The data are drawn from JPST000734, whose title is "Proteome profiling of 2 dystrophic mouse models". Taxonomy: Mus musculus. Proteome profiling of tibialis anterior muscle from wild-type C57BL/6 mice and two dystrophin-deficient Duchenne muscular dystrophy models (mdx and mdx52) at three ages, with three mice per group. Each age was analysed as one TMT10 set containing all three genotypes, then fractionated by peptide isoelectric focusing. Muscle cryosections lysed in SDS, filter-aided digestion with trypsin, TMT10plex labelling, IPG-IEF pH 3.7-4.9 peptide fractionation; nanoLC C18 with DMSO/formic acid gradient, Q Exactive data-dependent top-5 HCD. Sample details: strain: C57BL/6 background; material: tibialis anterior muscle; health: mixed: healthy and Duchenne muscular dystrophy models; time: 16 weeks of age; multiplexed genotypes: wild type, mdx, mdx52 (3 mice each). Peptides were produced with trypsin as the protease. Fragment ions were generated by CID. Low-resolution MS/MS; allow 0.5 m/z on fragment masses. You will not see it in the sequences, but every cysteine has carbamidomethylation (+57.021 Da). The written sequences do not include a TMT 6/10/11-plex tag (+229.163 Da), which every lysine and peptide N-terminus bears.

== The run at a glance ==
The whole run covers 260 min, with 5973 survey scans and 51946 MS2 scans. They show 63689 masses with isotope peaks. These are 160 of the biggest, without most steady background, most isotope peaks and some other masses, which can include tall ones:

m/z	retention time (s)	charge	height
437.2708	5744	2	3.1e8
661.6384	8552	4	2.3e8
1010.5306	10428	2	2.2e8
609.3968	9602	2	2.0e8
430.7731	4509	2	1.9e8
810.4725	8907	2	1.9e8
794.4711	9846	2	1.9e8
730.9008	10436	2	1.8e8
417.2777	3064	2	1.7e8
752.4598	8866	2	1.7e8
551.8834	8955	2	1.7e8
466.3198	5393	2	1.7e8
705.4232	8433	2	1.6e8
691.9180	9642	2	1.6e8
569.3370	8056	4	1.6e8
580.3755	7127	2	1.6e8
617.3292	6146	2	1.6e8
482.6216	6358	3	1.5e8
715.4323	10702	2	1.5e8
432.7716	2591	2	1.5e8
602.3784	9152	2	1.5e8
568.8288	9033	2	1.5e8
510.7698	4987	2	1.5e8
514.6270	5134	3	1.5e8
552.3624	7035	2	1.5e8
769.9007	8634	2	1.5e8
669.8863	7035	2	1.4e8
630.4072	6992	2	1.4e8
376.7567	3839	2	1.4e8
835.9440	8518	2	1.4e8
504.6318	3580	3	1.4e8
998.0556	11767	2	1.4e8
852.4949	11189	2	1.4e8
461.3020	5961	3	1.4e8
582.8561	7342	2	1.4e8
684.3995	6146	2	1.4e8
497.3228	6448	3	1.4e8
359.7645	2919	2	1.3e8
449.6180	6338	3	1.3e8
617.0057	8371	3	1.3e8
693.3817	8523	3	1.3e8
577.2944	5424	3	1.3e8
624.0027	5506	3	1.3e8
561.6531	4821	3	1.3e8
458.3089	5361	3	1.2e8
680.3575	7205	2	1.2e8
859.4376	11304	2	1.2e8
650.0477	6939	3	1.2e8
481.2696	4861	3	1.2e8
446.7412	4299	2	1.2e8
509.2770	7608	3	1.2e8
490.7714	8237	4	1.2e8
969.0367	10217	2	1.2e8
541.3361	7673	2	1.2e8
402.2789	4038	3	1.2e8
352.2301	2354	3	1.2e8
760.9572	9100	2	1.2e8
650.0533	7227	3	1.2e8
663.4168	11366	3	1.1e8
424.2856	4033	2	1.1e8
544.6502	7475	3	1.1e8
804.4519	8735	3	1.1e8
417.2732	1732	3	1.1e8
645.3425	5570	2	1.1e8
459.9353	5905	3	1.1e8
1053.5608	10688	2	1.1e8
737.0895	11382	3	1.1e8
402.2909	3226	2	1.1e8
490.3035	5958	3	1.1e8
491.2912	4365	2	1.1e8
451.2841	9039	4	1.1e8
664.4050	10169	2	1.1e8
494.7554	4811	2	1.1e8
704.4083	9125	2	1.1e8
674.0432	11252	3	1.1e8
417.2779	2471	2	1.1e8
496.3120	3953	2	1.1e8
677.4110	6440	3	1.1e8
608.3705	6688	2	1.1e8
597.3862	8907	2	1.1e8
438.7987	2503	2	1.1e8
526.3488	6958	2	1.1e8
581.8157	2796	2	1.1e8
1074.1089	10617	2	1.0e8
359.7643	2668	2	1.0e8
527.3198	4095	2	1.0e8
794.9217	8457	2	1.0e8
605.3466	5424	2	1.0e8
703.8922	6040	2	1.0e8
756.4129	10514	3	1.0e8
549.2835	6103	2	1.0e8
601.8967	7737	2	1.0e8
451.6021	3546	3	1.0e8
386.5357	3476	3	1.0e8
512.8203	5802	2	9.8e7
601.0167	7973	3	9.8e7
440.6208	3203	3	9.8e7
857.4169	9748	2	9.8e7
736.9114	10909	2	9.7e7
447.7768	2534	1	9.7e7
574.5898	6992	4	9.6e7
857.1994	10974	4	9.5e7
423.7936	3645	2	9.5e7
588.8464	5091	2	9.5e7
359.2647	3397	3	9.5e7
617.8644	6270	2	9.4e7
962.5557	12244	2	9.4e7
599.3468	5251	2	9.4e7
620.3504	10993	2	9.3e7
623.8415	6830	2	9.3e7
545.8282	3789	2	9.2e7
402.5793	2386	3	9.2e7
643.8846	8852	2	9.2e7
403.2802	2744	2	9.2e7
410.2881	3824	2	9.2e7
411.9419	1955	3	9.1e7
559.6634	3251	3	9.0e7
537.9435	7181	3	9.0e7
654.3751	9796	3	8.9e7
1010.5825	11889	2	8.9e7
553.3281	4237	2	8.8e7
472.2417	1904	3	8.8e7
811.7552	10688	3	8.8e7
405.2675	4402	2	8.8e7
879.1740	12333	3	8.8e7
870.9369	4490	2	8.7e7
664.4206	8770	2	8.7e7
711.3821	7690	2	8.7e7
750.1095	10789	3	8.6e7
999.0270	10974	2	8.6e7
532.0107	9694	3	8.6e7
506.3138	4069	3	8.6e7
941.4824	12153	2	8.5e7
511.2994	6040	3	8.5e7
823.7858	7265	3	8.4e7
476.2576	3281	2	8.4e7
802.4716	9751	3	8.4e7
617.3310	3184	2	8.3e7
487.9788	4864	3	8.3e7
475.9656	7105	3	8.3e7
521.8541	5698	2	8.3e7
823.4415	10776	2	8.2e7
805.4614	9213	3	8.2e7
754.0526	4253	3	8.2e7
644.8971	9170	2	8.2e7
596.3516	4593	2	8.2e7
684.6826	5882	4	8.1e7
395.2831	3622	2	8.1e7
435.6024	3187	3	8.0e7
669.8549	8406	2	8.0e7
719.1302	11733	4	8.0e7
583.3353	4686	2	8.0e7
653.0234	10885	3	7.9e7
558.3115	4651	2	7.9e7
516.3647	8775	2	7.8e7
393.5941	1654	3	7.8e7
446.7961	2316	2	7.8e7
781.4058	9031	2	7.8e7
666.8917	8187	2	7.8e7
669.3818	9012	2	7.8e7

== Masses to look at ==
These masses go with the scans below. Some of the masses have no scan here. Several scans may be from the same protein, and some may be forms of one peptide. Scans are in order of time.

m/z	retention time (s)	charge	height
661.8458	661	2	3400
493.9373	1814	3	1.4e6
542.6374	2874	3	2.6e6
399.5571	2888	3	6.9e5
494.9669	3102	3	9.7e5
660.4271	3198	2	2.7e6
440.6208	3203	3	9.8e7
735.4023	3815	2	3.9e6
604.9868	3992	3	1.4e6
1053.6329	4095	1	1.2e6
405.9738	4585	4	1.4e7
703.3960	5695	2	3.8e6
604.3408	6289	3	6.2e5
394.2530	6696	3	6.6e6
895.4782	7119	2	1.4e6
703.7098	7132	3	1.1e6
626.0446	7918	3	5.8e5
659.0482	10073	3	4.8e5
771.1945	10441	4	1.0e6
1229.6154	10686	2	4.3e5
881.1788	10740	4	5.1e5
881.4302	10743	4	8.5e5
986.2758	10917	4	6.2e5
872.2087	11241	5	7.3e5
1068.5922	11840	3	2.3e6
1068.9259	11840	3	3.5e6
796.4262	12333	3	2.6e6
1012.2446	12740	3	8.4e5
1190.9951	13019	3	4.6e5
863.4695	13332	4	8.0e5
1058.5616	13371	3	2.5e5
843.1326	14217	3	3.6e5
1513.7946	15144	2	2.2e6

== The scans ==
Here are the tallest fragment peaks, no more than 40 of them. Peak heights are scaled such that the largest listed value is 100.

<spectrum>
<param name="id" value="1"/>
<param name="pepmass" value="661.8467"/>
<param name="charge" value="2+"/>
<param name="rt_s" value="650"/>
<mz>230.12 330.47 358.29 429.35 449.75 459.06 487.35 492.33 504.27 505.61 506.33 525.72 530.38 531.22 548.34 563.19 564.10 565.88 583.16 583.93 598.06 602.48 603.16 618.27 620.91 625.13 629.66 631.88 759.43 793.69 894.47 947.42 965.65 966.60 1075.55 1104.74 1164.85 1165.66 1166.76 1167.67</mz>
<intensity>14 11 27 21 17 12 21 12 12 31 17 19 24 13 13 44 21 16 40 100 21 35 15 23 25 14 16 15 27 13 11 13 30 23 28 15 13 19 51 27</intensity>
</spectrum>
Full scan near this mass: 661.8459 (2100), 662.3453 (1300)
Fragment ions:
- y(8), 894.47
- y(9), 965.65
- b(1), 358.29
- b(2), 429.35
- b(3), 530.38
- b(5), 759.43
- y(9) isotope, 966.60
Putative peptide: QATTQSSSQR, 90%
From: Myomesin 2 (Myom2, Q14BI5)

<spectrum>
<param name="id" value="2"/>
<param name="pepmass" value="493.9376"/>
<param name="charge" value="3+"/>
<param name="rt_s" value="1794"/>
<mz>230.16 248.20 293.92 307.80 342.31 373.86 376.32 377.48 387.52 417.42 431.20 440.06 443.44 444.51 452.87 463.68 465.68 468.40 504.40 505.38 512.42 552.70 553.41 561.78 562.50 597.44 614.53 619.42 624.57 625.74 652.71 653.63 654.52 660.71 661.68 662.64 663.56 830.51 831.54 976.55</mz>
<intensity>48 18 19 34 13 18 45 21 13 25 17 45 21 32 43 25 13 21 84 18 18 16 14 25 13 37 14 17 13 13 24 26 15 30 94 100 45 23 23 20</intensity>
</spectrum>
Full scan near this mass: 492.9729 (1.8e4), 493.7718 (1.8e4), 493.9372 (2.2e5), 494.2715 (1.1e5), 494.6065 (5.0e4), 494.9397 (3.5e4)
Fragment ions:
- y(1), 376.32
- y(2), 504.40
- y(3), 619.42
- b(3), 614.53
- b(3)^2+, 307.80
- b(5)^2+, 431.20
- b(6), 976.55
- b(7)^2+, 552.70
- b(2)-NH3, 468.40
- b(3)-NH3, 597.44
- y(2) isotope, 505.38
Putative peptide: RVECSDQK, 99%
From: Tripartite motif-containing protein 72 (Trim72, Q1XH17)

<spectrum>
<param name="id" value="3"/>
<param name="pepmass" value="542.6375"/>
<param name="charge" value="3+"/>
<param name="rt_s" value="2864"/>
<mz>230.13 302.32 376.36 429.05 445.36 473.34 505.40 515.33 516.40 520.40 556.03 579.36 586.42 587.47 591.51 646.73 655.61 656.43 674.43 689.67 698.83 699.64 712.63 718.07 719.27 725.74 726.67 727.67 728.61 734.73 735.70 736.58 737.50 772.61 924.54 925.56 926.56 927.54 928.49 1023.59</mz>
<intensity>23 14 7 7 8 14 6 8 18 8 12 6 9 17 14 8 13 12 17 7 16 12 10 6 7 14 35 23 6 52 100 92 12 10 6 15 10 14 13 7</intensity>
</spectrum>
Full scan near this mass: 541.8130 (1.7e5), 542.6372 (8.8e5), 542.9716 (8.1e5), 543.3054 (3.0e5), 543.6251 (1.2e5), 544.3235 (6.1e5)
Fragment ions:
- y(3)^2+, 302.32
- y(7)^2+, 520.40
- y(8)^2+, 556.03
- y(9)^2+, 591.51
- y(10)^2+, 655.61
- b(2), 445.36
- b(3), 516.40
- b(4), 587.47
- b(5), 674.43
- b(8), 1023.59
- b(10)^2+, 726.67
- y(2)-NH3, 515.33
- y(3)-NH3, 586.42
Putative peptide: SQAASYGEAKR, 99%
From: Myomesin 2 (Myom2, Q14BI5)

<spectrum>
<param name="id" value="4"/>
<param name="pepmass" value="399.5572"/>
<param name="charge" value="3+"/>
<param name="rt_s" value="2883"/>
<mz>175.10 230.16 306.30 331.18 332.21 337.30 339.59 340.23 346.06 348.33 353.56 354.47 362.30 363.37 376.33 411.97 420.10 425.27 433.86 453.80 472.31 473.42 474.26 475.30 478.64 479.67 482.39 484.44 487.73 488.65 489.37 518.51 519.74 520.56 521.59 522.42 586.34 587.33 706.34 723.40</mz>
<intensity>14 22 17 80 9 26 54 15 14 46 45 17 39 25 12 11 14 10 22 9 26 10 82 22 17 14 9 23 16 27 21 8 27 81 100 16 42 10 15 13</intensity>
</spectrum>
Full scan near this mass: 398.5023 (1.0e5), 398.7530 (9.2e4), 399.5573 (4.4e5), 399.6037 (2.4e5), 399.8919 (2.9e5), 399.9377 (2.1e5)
Fragment ions:
- y(1), 175.10
- y(3), 331.18
- y(4), 474.26
- y(5)^2+, 306.30
- b(2), 472.31
- b(3), 586.34
- b(4), 723.40
- b(4)^2+, 362.30
- b(5)^2+, 433.86
- b(2) isotope, 473.42
- y(4) isotope, 475.30
- b(3) isotope, 587.33
Putative peptide: IENHE(+14.02)GVR, 90%
From: Pyruvate kinase PKM (Pkm, P52480)

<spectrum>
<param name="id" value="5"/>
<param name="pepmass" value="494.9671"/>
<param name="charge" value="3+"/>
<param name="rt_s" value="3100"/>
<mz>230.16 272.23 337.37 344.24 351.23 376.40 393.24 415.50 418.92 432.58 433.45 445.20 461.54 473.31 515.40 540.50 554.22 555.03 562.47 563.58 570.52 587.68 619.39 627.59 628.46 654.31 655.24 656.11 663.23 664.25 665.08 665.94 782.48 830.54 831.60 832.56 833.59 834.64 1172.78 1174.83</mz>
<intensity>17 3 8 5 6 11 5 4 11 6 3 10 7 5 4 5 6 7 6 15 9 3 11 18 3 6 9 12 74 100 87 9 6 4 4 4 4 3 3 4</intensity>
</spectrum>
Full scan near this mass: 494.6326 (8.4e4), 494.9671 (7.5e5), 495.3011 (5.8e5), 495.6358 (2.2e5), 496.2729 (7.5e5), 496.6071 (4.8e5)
Fragment ions:
- y(1), 376.40
- y(3), 562.47
- y(4), 619.39
- y(5), 782.48
- y(6)^2+, 570.52
- b(1), 344.24
- b(2)^2+, 351.23
- b(4)^2+, 461.54
Putative peptide: NKYGGEK, 90%
From: Myomesin 2 (Myom2, Q14BI5)

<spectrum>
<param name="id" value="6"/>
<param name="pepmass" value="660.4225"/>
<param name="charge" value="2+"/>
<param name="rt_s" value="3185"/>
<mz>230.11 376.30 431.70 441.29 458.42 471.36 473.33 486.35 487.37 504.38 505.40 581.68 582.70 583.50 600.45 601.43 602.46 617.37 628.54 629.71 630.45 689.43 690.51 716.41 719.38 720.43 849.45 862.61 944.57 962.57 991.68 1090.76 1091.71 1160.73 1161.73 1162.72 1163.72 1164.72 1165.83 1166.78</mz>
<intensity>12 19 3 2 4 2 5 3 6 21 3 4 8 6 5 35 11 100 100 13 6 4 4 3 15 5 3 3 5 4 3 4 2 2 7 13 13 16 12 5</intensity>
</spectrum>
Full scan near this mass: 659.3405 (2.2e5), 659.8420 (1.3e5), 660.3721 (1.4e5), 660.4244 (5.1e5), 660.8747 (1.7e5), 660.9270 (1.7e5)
Fragment ions:
- y(1), 376.30
- y(2), 504.38
- y(3), 617.37
- y(4), 716.41
- b(6), 944.57
- y(2)-H2O, 486.35
- y(3)-NH3, 600.45
Putative peptide: FQVVIQK, 98%
From: Trafficking protein particle complex subunit 6A (Trappc6a, Q78XR0)

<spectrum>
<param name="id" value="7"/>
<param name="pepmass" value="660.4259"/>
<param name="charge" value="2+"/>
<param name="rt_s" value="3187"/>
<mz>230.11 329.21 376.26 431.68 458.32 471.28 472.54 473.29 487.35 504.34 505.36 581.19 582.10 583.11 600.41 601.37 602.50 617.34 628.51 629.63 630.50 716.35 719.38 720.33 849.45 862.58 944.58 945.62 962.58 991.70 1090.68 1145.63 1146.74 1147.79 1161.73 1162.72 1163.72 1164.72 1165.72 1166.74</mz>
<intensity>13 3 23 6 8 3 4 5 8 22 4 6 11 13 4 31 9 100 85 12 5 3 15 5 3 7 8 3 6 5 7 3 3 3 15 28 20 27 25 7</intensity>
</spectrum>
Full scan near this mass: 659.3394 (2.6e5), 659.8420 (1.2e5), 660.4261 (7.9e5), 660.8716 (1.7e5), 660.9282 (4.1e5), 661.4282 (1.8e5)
Same precursor as scan 6 and at about the same time. Recurring here: that scan's b(6), y(1), y(2), y(3) and y(4).
Fragment ions:
- y(1), 376.26
- y(2), 504.34
- y(3), 617.34
- y(4), 716.35
- y(6)^2+, 472.54
- b(6), 944.58
- y(3)-NH3, 600.41
- b(2)-H2O or y(2)-NH3, 487.35
- b(6) isotope, 945.62
Putative peptide: FQVVIQK, 95%
From: Trafficking protein particle complex subunit 6A (Trappc6a, Q78XR0)

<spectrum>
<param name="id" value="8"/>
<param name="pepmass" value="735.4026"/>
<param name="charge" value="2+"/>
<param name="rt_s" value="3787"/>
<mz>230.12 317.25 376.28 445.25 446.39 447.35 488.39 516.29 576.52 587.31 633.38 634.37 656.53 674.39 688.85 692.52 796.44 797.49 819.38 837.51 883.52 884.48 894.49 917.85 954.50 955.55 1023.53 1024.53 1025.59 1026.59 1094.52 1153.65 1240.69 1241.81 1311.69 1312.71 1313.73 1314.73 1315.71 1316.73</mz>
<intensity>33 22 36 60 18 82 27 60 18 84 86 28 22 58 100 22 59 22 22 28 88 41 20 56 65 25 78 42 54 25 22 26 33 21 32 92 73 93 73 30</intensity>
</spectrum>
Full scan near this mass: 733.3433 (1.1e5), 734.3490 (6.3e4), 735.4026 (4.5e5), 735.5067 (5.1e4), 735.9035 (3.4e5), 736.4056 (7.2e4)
Compared with scan 3, the neutral mass is about 156.10 Da lighter. Shared peaks include that scan's b(2), b(3), b(4), b(5) and b(8).
Fragment ions:
- y(1), 376.28
- y(2), 447.35
- y(3), 576.52
- y(4), 633.38
- y(5), 796.44
- y(6), 883.52
- y(7), 954.50
- y(8), 1025.59
- y(9), 1153.65
- b(1), 317.25
- b(2), 445.25
- b(3), 516.29
- b(4), 587.31
- b(5), 674.39
- b(6), 837.51
- b(7), 894.49
- b(8), 1023.53
- b(9), 1094.52
- b(6)-H2O, 819.38
- a(3), 488.39
- b(2) isotope, 446.39
- y(4) isotope, 634.37
- y(5) isotope, 797.49
- y(6) isotope, 884.48
- y(7) isotope, 955.55
- b(8) isotope, 1024.53
- y(8) isotope, 1026.59
Putative peptide: SQAASYGEAK, 99%
From: Myomesin 2 (Myom2, Q14BI5)

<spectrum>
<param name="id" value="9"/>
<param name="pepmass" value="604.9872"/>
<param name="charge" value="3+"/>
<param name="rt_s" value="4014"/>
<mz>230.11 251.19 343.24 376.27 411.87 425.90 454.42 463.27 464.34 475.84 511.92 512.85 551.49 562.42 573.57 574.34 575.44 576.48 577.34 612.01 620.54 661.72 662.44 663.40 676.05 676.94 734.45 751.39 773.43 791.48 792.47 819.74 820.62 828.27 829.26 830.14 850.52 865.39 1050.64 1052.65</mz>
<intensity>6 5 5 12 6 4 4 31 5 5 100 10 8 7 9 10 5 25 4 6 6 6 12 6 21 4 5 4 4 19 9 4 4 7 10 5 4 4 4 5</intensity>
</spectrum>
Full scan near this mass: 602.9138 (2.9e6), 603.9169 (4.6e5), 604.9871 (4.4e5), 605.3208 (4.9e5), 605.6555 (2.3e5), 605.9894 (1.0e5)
Fragment ions:
- y(1), 376.27
- y(6)^2+, 454.42
- y(7)^2+, 511.92
- b(1), 343.24
- b(5), 791.48
- b(5)-H2O, 773.43
- a(3), 562.42
Putative peptide: LSCSNDDFGVLK, 80%
From: Olfactory receptor GA_x5J8B7W5KGR-591839-591418 (Q8K519), if the peptide is right

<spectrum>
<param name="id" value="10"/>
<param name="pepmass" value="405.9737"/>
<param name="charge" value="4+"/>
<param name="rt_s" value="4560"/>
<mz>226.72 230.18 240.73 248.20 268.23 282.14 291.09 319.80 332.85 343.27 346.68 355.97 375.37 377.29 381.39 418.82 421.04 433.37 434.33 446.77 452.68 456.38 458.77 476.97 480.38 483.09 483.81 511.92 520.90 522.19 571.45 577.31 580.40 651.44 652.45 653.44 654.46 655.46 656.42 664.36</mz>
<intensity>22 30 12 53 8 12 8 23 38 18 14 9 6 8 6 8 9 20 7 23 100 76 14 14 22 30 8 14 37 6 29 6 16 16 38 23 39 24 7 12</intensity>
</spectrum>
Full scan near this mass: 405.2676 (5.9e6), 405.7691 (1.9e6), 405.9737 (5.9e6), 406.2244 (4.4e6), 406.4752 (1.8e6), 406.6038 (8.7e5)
Fragment ions:
- y(2), 433.37
- y(3), 580.40
- y(6)^2+, 456.38
- y(8)^2+, 571.45
- b(2), 480.38
- y(2) isotope, 434.33
Putative peptide: SYETMLSFGK, 90%
From: Receptor expression-enhancing protein 4 (Reep4, Q8K072)

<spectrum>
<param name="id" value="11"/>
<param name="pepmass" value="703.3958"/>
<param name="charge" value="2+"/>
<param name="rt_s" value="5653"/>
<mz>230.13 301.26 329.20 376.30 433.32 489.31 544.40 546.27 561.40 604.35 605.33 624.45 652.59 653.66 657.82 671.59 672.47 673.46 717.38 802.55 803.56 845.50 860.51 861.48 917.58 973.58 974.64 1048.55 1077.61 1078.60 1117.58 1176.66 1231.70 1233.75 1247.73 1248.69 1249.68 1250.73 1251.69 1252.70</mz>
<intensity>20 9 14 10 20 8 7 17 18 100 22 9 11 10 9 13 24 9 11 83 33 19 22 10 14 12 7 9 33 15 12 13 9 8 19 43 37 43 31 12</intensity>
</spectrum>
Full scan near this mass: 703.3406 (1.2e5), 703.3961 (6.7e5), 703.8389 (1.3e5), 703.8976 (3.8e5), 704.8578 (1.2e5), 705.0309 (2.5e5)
Fragment ions:
- y(1), 376.30
- y(2), 433.32
- y(3), 561.40
- y(5), 802.55
- y(6), 917.58
- y(7), 1077.61
- b(1), 329.20
- b(2), 489.31
- b(3), 604.35
- b(4), 717.38
- b(5), 845.50
- b(6), 973.58
- y(3)-NH3, 544.40
- y(4)-NH3, 672.47
- a(1), 301.26
- b(3) isotope, 605.33
- y(4)-NH3 isotope, 673.46
- y(5) isotope, 803.56
- b(6) isotope, 974.64
- y(7) isotope, 1078.60
Putative peptide: VCDLQQGK, 99%
From: Myomesin 2 (Myom2, Q14BI5)

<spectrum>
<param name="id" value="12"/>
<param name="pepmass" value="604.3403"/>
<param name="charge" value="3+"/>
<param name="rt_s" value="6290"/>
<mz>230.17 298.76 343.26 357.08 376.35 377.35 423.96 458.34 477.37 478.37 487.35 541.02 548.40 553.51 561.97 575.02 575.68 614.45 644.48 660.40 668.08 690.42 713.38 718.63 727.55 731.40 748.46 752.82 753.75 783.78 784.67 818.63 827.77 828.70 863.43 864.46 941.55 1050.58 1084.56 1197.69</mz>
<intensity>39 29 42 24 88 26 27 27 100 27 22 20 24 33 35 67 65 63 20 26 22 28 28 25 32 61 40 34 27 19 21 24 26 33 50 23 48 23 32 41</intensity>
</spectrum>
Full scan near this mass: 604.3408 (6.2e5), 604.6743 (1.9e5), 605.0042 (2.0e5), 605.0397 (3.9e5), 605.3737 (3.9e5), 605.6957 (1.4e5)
Fragment ions:
- y(1), 376.35
- y(2), 477.37
- y(3), 614.45
- y(4), 727.55
- y(7)^2+, 541.02
- b(4), 644.48
- b(5), 731.40
- b(7), 941.55
- b(8), 1084.56
- b(9), 1197.69
- b(10)^2+, 668.08
- b(11)^2+, 718.63
- b(5)-H2O, 713.38
- y(1) isotope, 377.35
- y(2) isotope, 478.37
Putative peptide: GDNQSPIE(+14.02)LHTK, 90%
From: Carbonic anhydrase 3 (Ca3, P16015)

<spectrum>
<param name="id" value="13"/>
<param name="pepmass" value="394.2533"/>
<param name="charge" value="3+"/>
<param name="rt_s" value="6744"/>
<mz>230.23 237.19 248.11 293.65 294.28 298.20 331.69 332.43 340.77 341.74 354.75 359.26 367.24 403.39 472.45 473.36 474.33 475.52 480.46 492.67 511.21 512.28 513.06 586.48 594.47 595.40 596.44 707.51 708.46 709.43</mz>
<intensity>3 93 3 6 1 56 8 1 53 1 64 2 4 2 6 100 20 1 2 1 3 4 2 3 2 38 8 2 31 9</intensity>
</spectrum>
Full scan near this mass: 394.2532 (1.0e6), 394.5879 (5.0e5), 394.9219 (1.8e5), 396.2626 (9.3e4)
Fragment ions: no ion series assigned
Putative peptide: no reliable match

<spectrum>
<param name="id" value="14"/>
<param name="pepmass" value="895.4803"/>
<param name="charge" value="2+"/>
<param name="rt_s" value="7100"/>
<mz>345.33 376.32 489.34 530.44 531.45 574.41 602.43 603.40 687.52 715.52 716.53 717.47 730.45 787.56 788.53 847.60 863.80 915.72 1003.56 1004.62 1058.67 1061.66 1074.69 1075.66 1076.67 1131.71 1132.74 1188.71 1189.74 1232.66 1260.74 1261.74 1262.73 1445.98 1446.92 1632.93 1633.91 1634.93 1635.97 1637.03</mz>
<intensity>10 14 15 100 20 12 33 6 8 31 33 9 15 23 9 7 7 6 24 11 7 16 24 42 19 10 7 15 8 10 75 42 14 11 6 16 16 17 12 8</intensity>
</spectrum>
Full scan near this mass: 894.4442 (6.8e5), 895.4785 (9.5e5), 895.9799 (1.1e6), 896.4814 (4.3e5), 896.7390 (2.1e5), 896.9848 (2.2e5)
Fragment ions:
- y(1), 376.32
- y(3), 530.44
- y(5), 716.53
- y(6), 787.56
- y(7), 915.72
- y(8), 1075.66
- y(9), 1188.71
- y(12), 1445.98
- b(1), 345.33
- b(3), 489.34
- b(4), 602.43
- b(5), 715.52
- b(7), 1003.56
- b(8), 1074.69
- b(9), 1131.71
- b(10), 1260.74
- y(8)-NH3, 1058.67
- a(4), 574.41
- a(5), 687.52
- a(6), 847.60
- y(3) isotope, 531.45
- b(4) isotope, 603.40
- y(5) isotope, 717.47
- y(6) isotope, 788.53
- b(7) isotope, 1004.62
- y(8) isotope, 1076.67
- b(9) isotope, 1132.74
- y(9) isotope, 1189.74
- b(10) isotope, 1261.74
- y(12) isotope, 1446.92
Putative peptide: DGSLICQAGEPGK, 99%
From: Myomesin 2 (Myom2, Q14BI5)

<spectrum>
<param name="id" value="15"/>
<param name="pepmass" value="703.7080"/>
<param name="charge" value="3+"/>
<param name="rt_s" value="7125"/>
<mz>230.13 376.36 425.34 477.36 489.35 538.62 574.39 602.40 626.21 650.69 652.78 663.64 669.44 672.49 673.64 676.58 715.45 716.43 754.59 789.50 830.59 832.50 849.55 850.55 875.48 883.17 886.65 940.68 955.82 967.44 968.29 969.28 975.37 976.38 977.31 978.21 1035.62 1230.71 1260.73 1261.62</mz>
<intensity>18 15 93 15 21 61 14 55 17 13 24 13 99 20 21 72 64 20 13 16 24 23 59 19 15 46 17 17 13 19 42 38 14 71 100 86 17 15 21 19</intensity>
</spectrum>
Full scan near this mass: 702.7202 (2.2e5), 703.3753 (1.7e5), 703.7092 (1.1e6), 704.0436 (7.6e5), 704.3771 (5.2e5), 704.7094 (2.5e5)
Relative to scan 14, the neutral mass is about 319.16 Da heavier. Recurring here: that scan's b(3), b(4), b(5) and b(10). Moved by the same mass: that scan's y(3) to 849.55 (y(5) here), y(5) to 1035.62 (y(7) here).
Fragment ions:
- y(5), 849.55
- y(5)^2+, 425.34
- y(7), 1035.62
- y(11)^2+, 754.59
- y(14)^2+, 883.17
- b(3), 489.35
- b(4), 602.40
- b(5), 715.45
- b(6), 875.48
- b(10), 1260.73
- b(13)^2+, 886.65
- b(14)^2+, 968.29
- y(5)-NH3, 832.50
- a(4), 574.39
- b(5) isotope, 716.43
- y(5) isotope, 850.55
- b(10) isotope, 1261.62
Putative peptide: DGSLICQAGEPGKYR, 99%
From: Myomesin 2 (Myom2, Q14BI5)

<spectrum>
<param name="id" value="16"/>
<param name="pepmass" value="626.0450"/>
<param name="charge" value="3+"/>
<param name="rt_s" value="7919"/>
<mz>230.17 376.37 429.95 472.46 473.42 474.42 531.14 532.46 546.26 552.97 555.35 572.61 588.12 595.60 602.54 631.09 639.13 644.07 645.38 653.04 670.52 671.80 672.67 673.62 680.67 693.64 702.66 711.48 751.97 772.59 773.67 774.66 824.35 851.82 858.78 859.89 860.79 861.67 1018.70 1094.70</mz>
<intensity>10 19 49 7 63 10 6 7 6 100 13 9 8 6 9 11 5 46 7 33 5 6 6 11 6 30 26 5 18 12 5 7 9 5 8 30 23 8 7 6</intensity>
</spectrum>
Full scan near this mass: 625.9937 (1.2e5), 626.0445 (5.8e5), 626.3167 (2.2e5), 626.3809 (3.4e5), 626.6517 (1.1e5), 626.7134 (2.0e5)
Fragment ions:
- y(1), 376.37
- y(2), 473.42
- y(3), 572.61
- y(4), 673.62
- y(5), 772.59
- y(7), 1018.70
- y(10)^2+, 774.66
- b(4), 858.78
- b(4)^2+, 429.95
- b(6)^2+, 552.97
- b(7)^2+, 602.54
- b(8)^2+, 653.04
- b(9)^2+, 702.66
- b(8)-H2O^2+, 644.07
- b(9)-H2O^2+, 693.64
- y(2) isotope, 474.42
- y(5) isotope, 773.67
Putative peptide: VKGDMDVTVPK, 99%
From: AHNAK nucleoprotein (Ahnak, E9Q616)

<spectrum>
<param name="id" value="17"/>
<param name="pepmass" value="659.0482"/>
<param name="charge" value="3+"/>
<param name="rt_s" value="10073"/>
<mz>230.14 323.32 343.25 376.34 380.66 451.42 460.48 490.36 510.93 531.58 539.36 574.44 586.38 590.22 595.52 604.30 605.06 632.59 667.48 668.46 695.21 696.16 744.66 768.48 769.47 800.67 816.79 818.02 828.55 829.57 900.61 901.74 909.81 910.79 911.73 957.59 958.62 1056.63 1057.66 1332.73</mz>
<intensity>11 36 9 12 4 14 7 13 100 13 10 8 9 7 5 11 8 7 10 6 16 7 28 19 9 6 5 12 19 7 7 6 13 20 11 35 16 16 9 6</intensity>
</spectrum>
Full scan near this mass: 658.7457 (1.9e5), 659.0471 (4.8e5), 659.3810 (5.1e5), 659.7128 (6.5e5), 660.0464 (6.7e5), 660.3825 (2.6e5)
Fragment ions:
- y(1), 376.34
- y(2), 539.36
- y(3), 667.48
- y(4), 768.48
- y(6)^2+, 510.93
- y(12)^2+, 816.79
- b(1), 343.25
- b(9)^2+, 604.30
- b(12)^2+, 800.67
- b(9)-H2O^2+, 595.52
- a(4), 586.38
- y(3) isotope, 668.46
- y(4) isotope, 769.47
Putative peptide: LLASIDIDHTQYK, 95%
From: Myosin-3 (Myh3, P13541)

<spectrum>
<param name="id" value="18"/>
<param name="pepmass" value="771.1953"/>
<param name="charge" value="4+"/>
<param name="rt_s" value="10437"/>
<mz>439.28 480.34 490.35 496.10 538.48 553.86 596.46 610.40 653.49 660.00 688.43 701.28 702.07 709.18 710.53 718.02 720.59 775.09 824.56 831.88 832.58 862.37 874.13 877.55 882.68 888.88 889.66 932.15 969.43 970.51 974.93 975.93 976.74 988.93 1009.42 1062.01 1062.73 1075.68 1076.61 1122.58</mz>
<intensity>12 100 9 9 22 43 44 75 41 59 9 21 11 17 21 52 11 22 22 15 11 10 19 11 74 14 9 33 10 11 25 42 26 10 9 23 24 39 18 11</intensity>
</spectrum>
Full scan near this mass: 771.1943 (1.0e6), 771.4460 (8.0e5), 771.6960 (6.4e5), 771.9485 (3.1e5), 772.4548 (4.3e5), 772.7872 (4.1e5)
Fragment ions:
- y(4), 877.55
- y(4)^2+, 439.28
- y(5)^2+, 496.10
- y(8)^2+, 596.46
- y(10)^2+, 718.02
- y(12)^2+, 831.88
- y(13)^2+, 882.68
- y(14)^2+, 932.15
- y(15)^2+, 988.93
- y(16)^2+, 1062.01
- b(5)^2+, 480.34
- b(6)^2+, 553.86
- b(7)^2+, 610.40
- b(8)^2+, 660.00
- b(9)^2+, 710.53
- b(10)^2+, 775.09
- b(11)^2+, 824.56
- b(12)^2+, 888.88
- b(14)^2+, 974.93
- b(18)-H2O^2+, 1122.58
- a(2), 688.43
- y(9)^2+ or y(15)-H2O^3+, 653.49
Putative peptide: EKGADFLVTEVENGGSLGSKK, 99%
From: Pyruvate kinase PKM (Pkm, P52480)

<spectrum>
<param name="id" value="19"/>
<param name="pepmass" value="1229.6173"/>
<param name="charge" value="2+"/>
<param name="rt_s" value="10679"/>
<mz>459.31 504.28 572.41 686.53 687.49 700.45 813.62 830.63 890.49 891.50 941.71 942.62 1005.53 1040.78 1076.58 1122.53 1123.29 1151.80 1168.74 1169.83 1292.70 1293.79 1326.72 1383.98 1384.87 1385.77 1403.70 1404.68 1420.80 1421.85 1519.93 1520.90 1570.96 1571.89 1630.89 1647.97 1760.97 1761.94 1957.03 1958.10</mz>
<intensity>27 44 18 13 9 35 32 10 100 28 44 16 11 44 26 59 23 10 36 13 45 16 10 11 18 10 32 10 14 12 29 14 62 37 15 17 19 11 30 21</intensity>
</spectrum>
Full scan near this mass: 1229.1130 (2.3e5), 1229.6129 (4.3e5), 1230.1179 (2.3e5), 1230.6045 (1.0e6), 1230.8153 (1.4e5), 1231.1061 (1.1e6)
Fragment ions:
- y(9)-H2O, 1005.53
- y(14)-H2O, 1420.80
- y(14)-H2O isotope, 1421.85
Putative peptide: DLYANNVLSGGTTMYPGIADR picked at isotope +1, 55%; PM(+15.99)LVCSSAVGTWSYSQQRR, 15%
From: Actin, aortic smooth muscle (Acta2, P62737) (or a close relative), if the peptide is right

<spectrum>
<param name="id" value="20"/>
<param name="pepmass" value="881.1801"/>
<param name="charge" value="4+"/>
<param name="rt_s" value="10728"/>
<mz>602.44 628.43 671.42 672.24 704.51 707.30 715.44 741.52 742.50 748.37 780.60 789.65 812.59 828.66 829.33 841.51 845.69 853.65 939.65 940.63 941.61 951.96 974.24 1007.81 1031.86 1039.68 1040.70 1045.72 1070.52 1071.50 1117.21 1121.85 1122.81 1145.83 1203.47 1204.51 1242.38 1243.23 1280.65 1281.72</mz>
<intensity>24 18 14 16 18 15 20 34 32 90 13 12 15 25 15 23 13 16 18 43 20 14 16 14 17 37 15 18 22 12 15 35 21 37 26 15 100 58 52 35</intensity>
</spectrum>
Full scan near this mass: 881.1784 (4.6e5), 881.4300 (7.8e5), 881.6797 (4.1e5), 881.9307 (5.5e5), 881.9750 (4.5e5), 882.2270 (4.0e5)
Fragment ions:
- y(5), 707.30
- y(8), 1070.52
- y(10), 1280.65
- y(20)^2+, 1242.38
- y(20)^3+, 828.66
- b(4), 628.43
- b(5), 741.52
- b(6), 812.59
- b(7), 940.63
- b(8), 1039.68
- b(16)^2+, 1007.81
- b(16)^3+, 672.24
- b(18)^2+, 1121.85
- b(18)^3+, 748.37
- b(19)^3+, 780.60
- b(7) isotope, 941.61
- b(8) isotope, 1040.70
- y(8) isotope, 1071.50
- y(10) isotope, 1281.72
Putative peptide: LVEGLAQVPQGHCEEHLDPLSIYCEQDR, 90%
From: Tripartite motif-containing protein 72 (Trim72, Q1XH17)

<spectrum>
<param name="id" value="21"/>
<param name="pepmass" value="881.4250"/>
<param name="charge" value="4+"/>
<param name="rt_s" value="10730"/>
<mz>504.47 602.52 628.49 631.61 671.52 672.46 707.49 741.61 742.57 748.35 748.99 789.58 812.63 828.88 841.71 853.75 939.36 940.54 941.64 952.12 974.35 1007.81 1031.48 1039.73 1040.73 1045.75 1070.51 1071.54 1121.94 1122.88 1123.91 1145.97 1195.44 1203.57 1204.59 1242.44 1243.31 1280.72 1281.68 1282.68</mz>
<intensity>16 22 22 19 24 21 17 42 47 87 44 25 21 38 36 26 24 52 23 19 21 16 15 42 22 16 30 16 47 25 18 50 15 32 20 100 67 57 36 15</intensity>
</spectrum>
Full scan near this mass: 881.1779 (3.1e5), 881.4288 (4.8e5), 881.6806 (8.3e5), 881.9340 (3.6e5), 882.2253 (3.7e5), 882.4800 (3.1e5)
Against scan 20, this peptide measures about 0.98 Da heavier. Shared peaks include scan 20's b(7), b(8), b(18)^2+, y(5), y(8), y(10), y(20)^2+ and y(20)^3+.
Fragment ions:
- y(5), 707.49
- y(8), 1070.51
- y(10), 1280.72
- y(20)^2+, 1242.44
- y(20)^3+, 828.88
- b(4), 628.49
- b(5), 741.61
- b(6), 812.63
- b(7), 940.54
- b(8), 1039.73
- b(18)^2+, 1121.94
- b(7) isotope, 941.64
- b(8) isotope, 1040.73
- y(8) isotope, 1071.54
- y(10) isotope, 1281.68
Putative peptide: LVEGLAQVPQ(+0.98)GHCEEHLDPLSIYCEQDR, 65%; LVEGLAQ(+0.98)VPQGHCEEHLDPLSIYCEQDR, 10%
From: Tripartite motif-containing protein 72 (Trim72, Q1XH17), if the peptide is right

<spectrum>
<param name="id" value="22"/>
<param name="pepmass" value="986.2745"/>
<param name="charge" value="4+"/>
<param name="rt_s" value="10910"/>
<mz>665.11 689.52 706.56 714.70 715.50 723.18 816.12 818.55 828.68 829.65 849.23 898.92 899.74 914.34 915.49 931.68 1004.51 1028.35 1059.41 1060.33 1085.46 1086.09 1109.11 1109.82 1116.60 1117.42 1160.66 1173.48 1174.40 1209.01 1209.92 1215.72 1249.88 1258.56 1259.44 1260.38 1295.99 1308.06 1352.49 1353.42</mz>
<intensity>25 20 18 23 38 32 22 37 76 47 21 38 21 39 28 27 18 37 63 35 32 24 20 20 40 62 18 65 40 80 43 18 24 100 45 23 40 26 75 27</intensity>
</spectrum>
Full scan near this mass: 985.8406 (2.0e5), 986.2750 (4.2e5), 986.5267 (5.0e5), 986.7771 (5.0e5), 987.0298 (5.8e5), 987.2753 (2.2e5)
Fragment ions:
- y(19)^2+, 1308.06
- b(5), 715.50
- b(11)^2+, 665.11
Putative peptide: GADELSLQIGDTVHILETYEGWYRGYTLRK, 60%
From: Dedicator of cytokinesis protein 1 (Dock1, Q8BUR4), if the peptide is right

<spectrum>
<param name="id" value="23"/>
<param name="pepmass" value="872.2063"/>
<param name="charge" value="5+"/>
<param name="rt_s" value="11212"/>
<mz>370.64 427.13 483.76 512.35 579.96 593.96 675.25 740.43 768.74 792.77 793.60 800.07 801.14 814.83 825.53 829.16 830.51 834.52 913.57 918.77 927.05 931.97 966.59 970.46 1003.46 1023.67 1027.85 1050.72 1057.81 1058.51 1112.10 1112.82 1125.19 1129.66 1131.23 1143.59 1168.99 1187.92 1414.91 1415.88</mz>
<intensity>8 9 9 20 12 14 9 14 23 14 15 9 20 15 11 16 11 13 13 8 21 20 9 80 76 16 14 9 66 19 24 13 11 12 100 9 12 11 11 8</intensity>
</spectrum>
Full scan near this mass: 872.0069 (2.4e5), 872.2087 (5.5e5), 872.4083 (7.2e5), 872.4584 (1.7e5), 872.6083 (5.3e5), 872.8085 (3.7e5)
Fragment ions:
- y(11)^2+, 793.60
- y(17)^3+, 768.74
- y(18)^2+, 1187.92
- y(18)^3+, 792.77
- y(22)^3+, 970.46
- y(23)^3+, 1003.46
- y(24)^3+, 1057.81
- y(26)^3+, 1131.23
- y(27)^3+, 1168.99
- b(4), 740.43
- b(4)^2+, 370.64
- b(5)^2+, 427.13
- b(6), 966.59
- b(6)^2+, 483.76
- b(7), 1023.67
- b(7)^2+, 512.35
- b(8)^2+, 593.96
- b(9)^2+, 675.25
- b(15)^2+, 1027.85
- y(17)-H2O^2+, 1143.59
- y(19)^3+ or a(5), 825.53
Putative peptide: HEEDLLGYYVDCCVAGTNMWEPCN(+0.98)HKPIGYNR, 20%; HEEDLLGYYVDCCVAGTNMWEPCNHKPIGYNR picked at isotope +1, 20%; HEEDLLGYYVDCCVAGTNMWEPCNHKPIGYN(+0.98)R, 20%; HEEDLLGYYVDCCVAGTN(+0.98)MWEPCNHKPIGYNR, 20%
From: Myomesin 2 (Myom2, Q14BI5), if the peptide is right

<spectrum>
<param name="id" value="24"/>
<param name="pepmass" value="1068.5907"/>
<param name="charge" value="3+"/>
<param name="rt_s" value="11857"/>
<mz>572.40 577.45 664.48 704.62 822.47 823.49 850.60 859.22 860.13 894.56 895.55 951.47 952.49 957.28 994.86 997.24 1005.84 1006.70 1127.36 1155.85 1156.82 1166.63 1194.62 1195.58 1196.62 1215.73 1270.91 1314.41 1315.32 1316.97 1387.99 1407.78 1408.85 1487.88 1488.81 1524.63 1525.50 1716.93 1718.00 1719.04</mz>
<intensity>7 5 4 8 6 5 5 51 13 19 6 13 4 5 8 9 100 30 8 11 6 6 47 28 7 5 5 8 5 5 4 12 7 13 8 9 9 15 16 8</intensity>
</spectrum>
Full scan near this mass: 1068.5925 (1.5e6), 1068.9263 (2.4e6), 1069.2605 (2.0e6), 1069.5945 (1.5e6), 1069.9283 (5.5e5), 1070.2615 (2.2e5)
Fragment ions:
- y(3), 572.40
- y(6), 894.56
- y(10), 1407.78
- y(10)^2+, 704.62
- y(13), 1716.93
- y(13)^2+, 859.22
- y(16)^2+, 1005.84
- y(18)^2+, 1127.36
- y(21)^2+, 1270.91
- y(22)^2+, 1314.41
- y(23)^2+, 1387.99
- b(3), 577.45
- b(4), 664.48
- b(6), 822.47
- b(7), 951.47
- b(9), 1194.62
- b(12), 1487.88
- b(19)^2+, 1155.85
- b(22)^2+, 1316.97
- y(16)-NH3^2+, 997.24
- a(9), 1166.63
- y(6) isotope, 895.55
- b(7) isotope, 952.49
- b(9) isotope, 1195.58
- y(10) isotope, 1408.85
- y(13) isotope, 1718.00
Putative peptide: SLFSSAENEPPVPLVGNWRPPQPVK, 90%
From: Carbonic anhydrase 3 (Ca3, P16015)

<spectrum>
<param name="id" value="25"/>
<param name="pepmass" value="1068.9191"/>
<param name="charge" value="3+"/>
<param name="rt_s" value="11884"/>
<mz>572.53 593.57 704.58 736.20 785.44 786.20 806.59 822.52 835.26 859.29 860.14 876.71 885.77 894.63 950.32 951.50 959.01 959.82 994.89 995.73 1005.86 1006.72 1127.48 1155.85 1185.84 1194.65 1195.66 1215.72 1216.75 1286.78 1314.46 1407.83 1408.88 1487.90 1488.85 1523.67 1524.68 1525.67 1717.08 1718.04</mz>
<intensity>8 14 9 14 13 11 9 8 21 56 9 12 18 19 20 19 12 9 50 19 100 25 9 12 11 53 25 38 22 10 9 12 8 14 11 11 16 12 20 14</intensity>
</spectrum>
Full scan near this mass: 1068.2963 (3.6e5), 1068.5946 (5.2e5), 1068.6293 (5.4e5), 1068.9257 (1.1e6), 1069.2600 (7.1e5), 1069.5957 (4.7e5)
Fragment ions:
- y(3), 572.53
- y(6), 894.63
- y(10), 1407.83
- y(10)^2+, 704.58
- y(13), 1717.08
- y(13)^2+, 859.29
- y(16)^2+, 1005.86
- b(6), 822.52
- b(12)-H2O^2+, 736.20
- y(10) isotope, 1408.88
- y(13) isotope, 1718.04
Putative peptide: SLFSSAEN(+0.98)EPPVPLVGNWRPPQPVK, 30%; SLFSSAENEPPVPLVGN(+0.98)WRPPQPVK, 20%; SLFSSAENEPPVPLVGNWRPPQPVK picked at isotope +1, 15%
From: Carbonic anhydrase 3 (Ca3, P16015), if the peptide is right

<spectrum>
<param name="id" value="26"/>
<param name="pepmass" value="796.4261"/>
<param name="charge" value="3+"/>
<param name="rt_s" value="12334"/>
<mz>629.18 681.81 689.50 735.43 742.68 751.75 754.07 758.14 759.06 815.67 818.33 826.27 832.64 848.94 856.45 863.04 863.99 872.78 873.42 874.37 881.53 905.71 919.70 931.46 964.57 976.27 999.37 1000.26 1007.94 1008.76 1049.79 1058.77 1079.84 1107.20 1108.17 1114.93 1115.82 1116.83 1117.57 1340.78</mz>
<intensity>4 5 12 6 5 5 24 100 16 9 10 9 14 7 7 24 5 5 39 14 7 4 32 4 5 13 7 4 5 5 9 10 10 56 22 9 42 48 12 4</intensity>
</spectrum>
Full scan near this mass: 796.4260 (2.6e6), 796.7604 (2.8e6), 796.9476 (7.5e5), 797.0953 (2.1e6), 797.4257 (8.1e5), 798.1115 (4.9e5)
Fragment ions:
- b(15)^2+, 1007.94
- b(17)^2+, 1107.20
- y(11)-H2O, 1340.78
- y(12)^2+ or b(11)^2+, 758.14
- y(7) or b(6), 873.42
Putative peptide: EMAAQIREVEQSRQEVVR, 90%
From: Centrosomal AT-AC splicing factor (Cenatac, Q4VA36)

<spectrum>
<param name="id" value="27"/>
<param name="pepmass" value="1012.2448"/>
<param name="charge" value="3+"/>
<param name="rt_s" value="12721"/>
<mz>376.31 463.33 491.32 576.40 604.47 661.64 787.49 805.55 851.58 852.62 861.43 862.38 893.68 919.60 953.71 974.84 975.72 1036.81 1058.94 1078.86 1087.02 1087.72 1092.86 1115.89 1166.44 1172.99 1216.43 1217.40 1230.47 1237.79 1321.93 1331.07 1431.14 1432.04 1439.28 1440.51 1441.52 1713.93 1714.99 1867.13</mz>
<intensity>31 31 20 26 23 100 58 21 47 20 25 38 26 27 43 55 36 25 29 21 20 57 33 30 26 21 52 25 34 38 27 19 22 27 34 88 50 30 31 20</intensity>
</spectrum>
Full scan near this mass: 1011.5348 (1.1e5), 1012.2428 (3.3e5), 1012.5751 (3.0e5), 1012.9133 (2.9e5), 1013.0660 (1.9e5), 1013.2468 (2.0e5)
Fragment ions:
- y(1), 376.31
- y(2), 463.33
- y(3), 576.40
- y(5), 851.58
- y(7), 1321.93
- y(7)^2+, 661.64
- y(11)^2+, 861.43
- y(13)^2+, 974.84
- y(15)^2+, 1058.94
- y(16)^2+, 1087.02
- y(17)^2+, 1115.89
- y(18)^2+, 1172.99
- y(19)^2+, 1216.43
- b(2), 491.32
- b(3), 604.47
- b(5), 805.55
- b(6), 862.38
- b(7), 919.60
- b(15), 1713.93
- b(17)^2+, 1092.86
- b(18)^2+, 1166.44
- b(19)^2+, 1230.47
- b(5)-H2O, 787.49
- y(5) isotope, 852.62
- b(15) isotope, 1714.99
Putative peptide: FNISNGGPAPEAITDKIFQISK, 99%
From: Phosphoglucomutase-1 (Pgm1, Q9D0F9)

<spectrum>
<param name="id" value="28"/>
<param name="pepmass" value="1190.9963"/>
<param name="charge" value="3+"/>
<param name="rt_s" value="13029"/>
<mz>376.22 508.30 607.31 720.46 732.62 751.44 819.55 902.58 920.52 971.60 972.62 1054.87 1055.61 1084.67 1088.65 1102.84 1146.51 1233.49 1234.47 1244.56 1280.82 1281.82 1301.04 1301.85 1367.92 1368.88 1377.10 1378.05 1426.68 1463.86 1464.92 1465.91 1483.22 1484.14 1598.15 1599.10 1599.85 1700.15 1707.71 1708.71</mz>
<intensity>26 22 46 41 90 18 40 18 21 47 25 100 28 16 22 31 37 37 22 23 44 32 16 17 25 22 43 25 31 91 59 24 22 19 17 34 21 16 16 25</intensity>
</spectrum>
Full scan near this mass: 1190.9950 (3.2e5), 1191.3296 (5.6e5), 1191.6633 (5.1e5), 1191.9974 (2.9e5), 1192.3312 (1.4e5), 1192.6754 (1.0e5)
Fragment ions:
- y(4), 751.44
- y(6), 971.60
- y(7), 1084.67
- y(9), 1280.82
- y(10), 1367.92
- y(17)^2+, 1054.87
- y(18)^2+, 1233.49
- y(20)^2+, 1377.10
- y(21)^2+, 1426.68
- y(22)^2+, 1483.22
- b(2), 508.30
- b(3), 607.31
- b(4), 720.46
- b(5), 819.55
- b(6), 920.52
- b(8), 1463.86
- b(8)^2+, 732.62
- b(15)^2+, 1102.84
- b(16)^2+, 1146.51
- b(18)^2+, 1244.56
- b(19)^2+, 1301.04
- b(6)-H2O, 902.58
- b(7)-H2O, 1088.65
- y(1) or y(4)^2+, 376.22
- y(6) isotope, 972.62
- y(9) isotope, 1281.82
- y(10) isotope, 1368.88
- b(8) isotope, 1464.92
Putative peptide: DYVIVTWKPPNTTTESPVIGYFIDK, 99%
From: Myomesin 2 (Myom2, Q14BI5)

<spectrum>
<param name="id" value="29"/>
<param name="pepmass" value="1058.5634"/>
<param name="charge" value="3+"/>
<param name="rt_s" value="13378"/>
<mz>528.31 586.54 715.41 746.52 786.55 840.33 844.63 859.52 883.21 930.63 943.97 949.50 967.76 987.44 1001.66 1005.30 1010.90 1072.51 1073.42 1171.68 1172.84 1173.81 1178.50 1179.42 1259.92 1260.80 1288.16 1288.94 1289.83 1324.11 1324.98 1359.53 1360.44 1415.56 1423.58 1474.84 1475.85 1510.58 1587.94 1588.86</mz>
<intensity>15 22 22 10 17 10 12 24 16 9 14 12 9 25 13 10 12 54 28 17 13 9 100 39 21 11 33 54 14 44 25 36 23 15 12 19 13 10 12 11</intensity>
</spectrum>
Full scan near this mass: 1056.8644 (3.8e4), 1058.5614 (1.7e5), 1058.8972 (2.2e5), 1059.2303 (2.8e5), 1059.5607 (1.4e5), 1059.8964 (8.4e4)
Fragment ions: no ion series assigned
Putative peptide: no peptide assigned

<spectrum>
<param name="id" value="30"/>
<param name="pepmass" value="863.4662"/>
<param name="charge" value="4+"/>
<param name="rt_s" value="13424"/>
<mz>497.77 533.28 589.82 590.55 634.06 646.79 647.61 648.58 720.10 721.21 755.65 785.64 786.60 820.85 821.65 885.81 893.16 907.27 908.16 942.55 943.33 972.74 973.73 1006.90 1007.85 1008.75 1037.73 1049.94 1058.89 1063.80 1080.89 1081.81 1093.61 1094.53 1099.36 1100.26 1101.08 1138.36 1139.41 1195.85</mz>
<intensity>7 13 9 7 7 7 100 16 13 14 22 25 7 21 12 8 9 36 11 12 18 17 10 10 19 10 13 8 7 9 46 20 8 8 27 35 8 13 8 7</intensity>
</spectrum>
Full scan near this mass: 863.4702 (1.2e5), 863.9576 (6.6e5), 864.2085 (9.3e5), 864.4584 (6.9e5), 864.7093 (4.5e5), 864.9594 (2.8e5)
Fragment ions: no ion series assigned
Putative peptide: unknown

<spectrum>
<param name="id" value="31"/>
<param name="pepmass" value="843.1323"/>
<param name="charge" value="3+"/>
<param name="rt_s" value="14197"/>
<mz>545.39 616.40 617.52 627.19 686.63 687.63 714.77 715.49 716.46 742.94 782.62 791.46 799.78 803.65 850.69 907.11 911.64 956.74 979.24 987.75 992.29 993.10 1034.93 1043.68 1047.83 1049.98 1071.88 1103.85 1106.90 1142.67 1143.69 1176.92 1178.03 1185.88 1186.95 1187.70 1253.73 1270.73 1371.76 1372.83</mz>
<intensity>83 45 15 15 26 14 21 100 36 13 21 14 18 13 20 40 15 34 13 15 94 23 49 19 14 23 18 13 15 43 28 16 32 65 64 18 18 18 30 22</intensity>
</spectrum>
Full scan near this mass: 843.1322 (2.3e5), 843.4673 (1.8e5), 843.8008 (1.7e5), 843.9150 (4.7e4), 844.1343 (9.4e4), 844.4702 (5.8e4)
Fragment ions:
- y(5), 686.63
- y(12)^2+, 850.69
- y(13)^2+, 907.11
- b(7), 956.74
- b(17)^2+, 1176.92
- y(5) isotope, 687.63
Putative peptide: VAQEGLEEKGDPEELLRR picked at isotope +1, 25%; VAQ(+0.98)EGLEEKGDPEELLRR, 10%
From: Nesprin-1 (Syne1, Q6ZWR6), if the peptide is right

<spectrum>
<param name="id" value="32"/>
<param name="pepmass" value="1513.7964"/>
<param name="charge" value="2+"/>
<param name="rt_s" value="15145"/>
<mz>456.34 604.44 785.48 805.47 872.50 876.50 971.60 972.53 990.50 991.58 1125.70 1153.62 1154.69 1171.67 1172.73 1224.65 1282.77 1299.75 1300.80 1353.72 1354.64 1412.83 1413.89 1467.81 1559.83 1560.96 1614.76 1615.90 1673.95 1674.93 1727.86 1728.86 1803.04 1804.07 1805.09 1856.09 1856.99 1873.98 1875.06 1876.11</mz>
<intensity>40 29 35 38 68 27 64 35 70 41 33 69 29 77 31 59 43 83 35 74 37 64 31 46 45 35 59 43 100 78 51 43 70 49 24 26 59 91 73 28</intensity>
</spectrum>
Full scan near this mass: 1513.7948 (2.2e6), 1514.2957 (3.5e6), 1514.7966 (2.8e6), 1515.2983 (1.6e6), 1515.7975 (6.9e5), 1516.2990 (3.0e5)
Fragment ions:
- y(4), 456.34
- y(7), 785.48
- y(8), 872.50
- y(9), 971.60
- y(11), 1171.67
- y(12), 1299.75
- y(13), 1412.83
- y(14), 1559.83
- y(15), 1673.95
- y(16), 1803.04
- y(17), 1873.98
- b(3), 604.44
- b(5), 805.47
- b(6), 876.50
- b(7), 990.50
- b(8), 1153.62
- b(9), 1224.65
- b(10), 1353.72
- b(11), 1467.81
- b(12), 1614.76
- b(13), 1727.86
- y(17)-H2O or b(14), 1856.09
- y(9) isotope, 972.53
- b(7) isotope, 991.58
- y(11) isotope, 1172.73
- y(12) isotope, 1300.80
- b(10) isotope, 1354.64
- y(13) isotope, 1413.89
- y(14) isotope, 1560.96
- b(12) isotope, 1615.90
- y(15) isotope, 1674.93
- b(13) isotope, 1728.86
- y(16) isotope, 1804.07
- y(17) isotope, 1875.06
Putative peptide: VFQSNANYAENFIQSIVSTVEPALR, 99%
From: Phosphoglucomutase-1 (Pgm1, Q9D0F9)

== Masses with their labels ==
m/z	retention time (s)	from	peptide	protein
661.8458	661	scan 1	QATTQSSSQR	Myom2
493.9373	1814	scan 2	RVECSDQK	Trim72
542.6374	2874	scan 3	SQAASYGEAKR	Myom2
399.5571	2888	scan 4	IENHE(+14.02)GVR	Pkm
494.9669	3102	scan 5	NKYGGEK	Myom2
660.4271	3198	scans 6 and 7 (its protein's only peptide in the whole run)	FQVVIQK	Trappc6a (rests on one peptide)
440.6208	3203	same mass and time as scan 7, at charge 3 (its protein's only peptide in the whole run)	FQVVIQK	Trappc6a (rests on one peptide)
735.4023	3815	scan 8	SQAASYGEAK	Myom2
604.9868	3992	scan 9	LSCSNDDFGVLK (uncertain)	Olfactory receptor GA_x5J8B7W5KGR-591839-591418 (Q8K519), if the peptide is right
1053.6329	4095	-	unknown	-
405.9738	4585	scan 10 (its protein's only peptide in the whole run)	SYETMLSFGK	Reep4 (rests on one peptide)
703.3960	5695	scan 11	VCDLQQGK	Myom2
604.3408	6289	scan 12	GDNQSPIE(+14.02)LHTK	Ca3
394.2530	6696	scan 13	unknown	-
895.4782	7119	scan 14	DGSLICQAGEPGK	Myom2
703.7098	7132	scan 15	DGSLICQAGEPGKYR	Myom2
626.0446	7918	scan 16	VKGDMDVTVPK	Ahnak
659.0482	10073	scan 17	LLASIDIDHTQYK	Myh3
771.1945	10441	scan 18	EKGADFLVTEVENGGSLGSKK	Pkm
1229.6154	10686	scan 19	DLYANNVLSGGTTMYPGIADR picked at isotope +1 (uncertain)	Acta2 (or a close relative), if the peptide is right
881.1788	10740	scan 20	LVEGLAQVPQGHCEEHLDPLSIYCEQDR	Trim72
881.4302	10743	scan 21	LVEGLAQVPQ(+0.98)GHCEEHLDPLSIYCEQDR (uncertain)	Trim72, if the peptide is right
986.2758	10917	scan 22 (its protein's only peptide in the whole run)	GADELSLQIGDTVHILETYEGWYRGYTLRK (uncertain)	Dock1, if the peptide is right (rests on one peptide)
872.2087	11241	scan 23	HEEDLLGYYVDCCVAGTNMWEPCN(+0.98)HKPIGYNR (only a guess)	Myom2, if the peptide is right
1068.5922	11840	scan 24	SLFSSAENEPPVPLVGNWRPPQPVK	Ca3
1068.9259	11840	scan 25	SLFSSAEN(+0.98)EPPVPLVGNWRPPQPVK (only a guess)	Ca3, if the peptide is right
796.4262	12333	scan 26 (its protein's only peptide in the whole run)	EMAAQIREVEQSRQEVVR	Cenatac (rests on one peptide)
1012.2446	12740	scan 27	FNISNGGPAPEAITDKIFQISK	Pgm1
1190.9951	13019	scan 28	DYVIVTWKPPNTTTESPVIGYFIDK	Myom2
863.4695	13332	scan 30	unknown	-
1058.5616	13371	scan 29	unknown	-
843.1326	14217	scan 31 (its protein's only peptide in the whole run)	VAQEGLEEKGDPEELLRR picked at isotope +1 (only a guess)	Syne1, if the peptide is right (rests on one peptide)
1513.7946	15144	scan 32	VFQSNANYAENFIQSIVSTVEPALR	Pgm1

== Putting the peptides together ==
- Scans 1, 3, 5, 8, 11, 14, 15 and 28: 8 peptides of Myomesin 2 (Myom2, Q14BI5). These scans cover residues 37-46, 91-101, 190-204, 397-421, 874-881 and 1422-1428 of its 1463 residues. Scan 23 may belong here too.
- Scans 2 and 20: 2 peptides of Tripartite motif-containing protein 72 (Trim72, Q1XH17). These scans cover residues 74-101 and 310-317 of its 477 residues. Scan 21 may belong here too.
- Scans 4 and 18: 2 peptides of Pyruvate kinase PKM (Pkm, P52480). These scans cover residues 187-207 and 271-278 of its 531 residues.
- Scans 12 and 24: 2 peptides of Carbonic anhydrase 3 (Ca3, P16015). These scans cover residues 25-36 and 227-251 of its 260 residues. Scan 25 may belong here too.
- Scans 27 and 32: 2 peptides of Phosphoglucomutase-1 (Pgm1, Q9D0F9). These scans cover residues 28-52 and 131-152 of its 562 residues.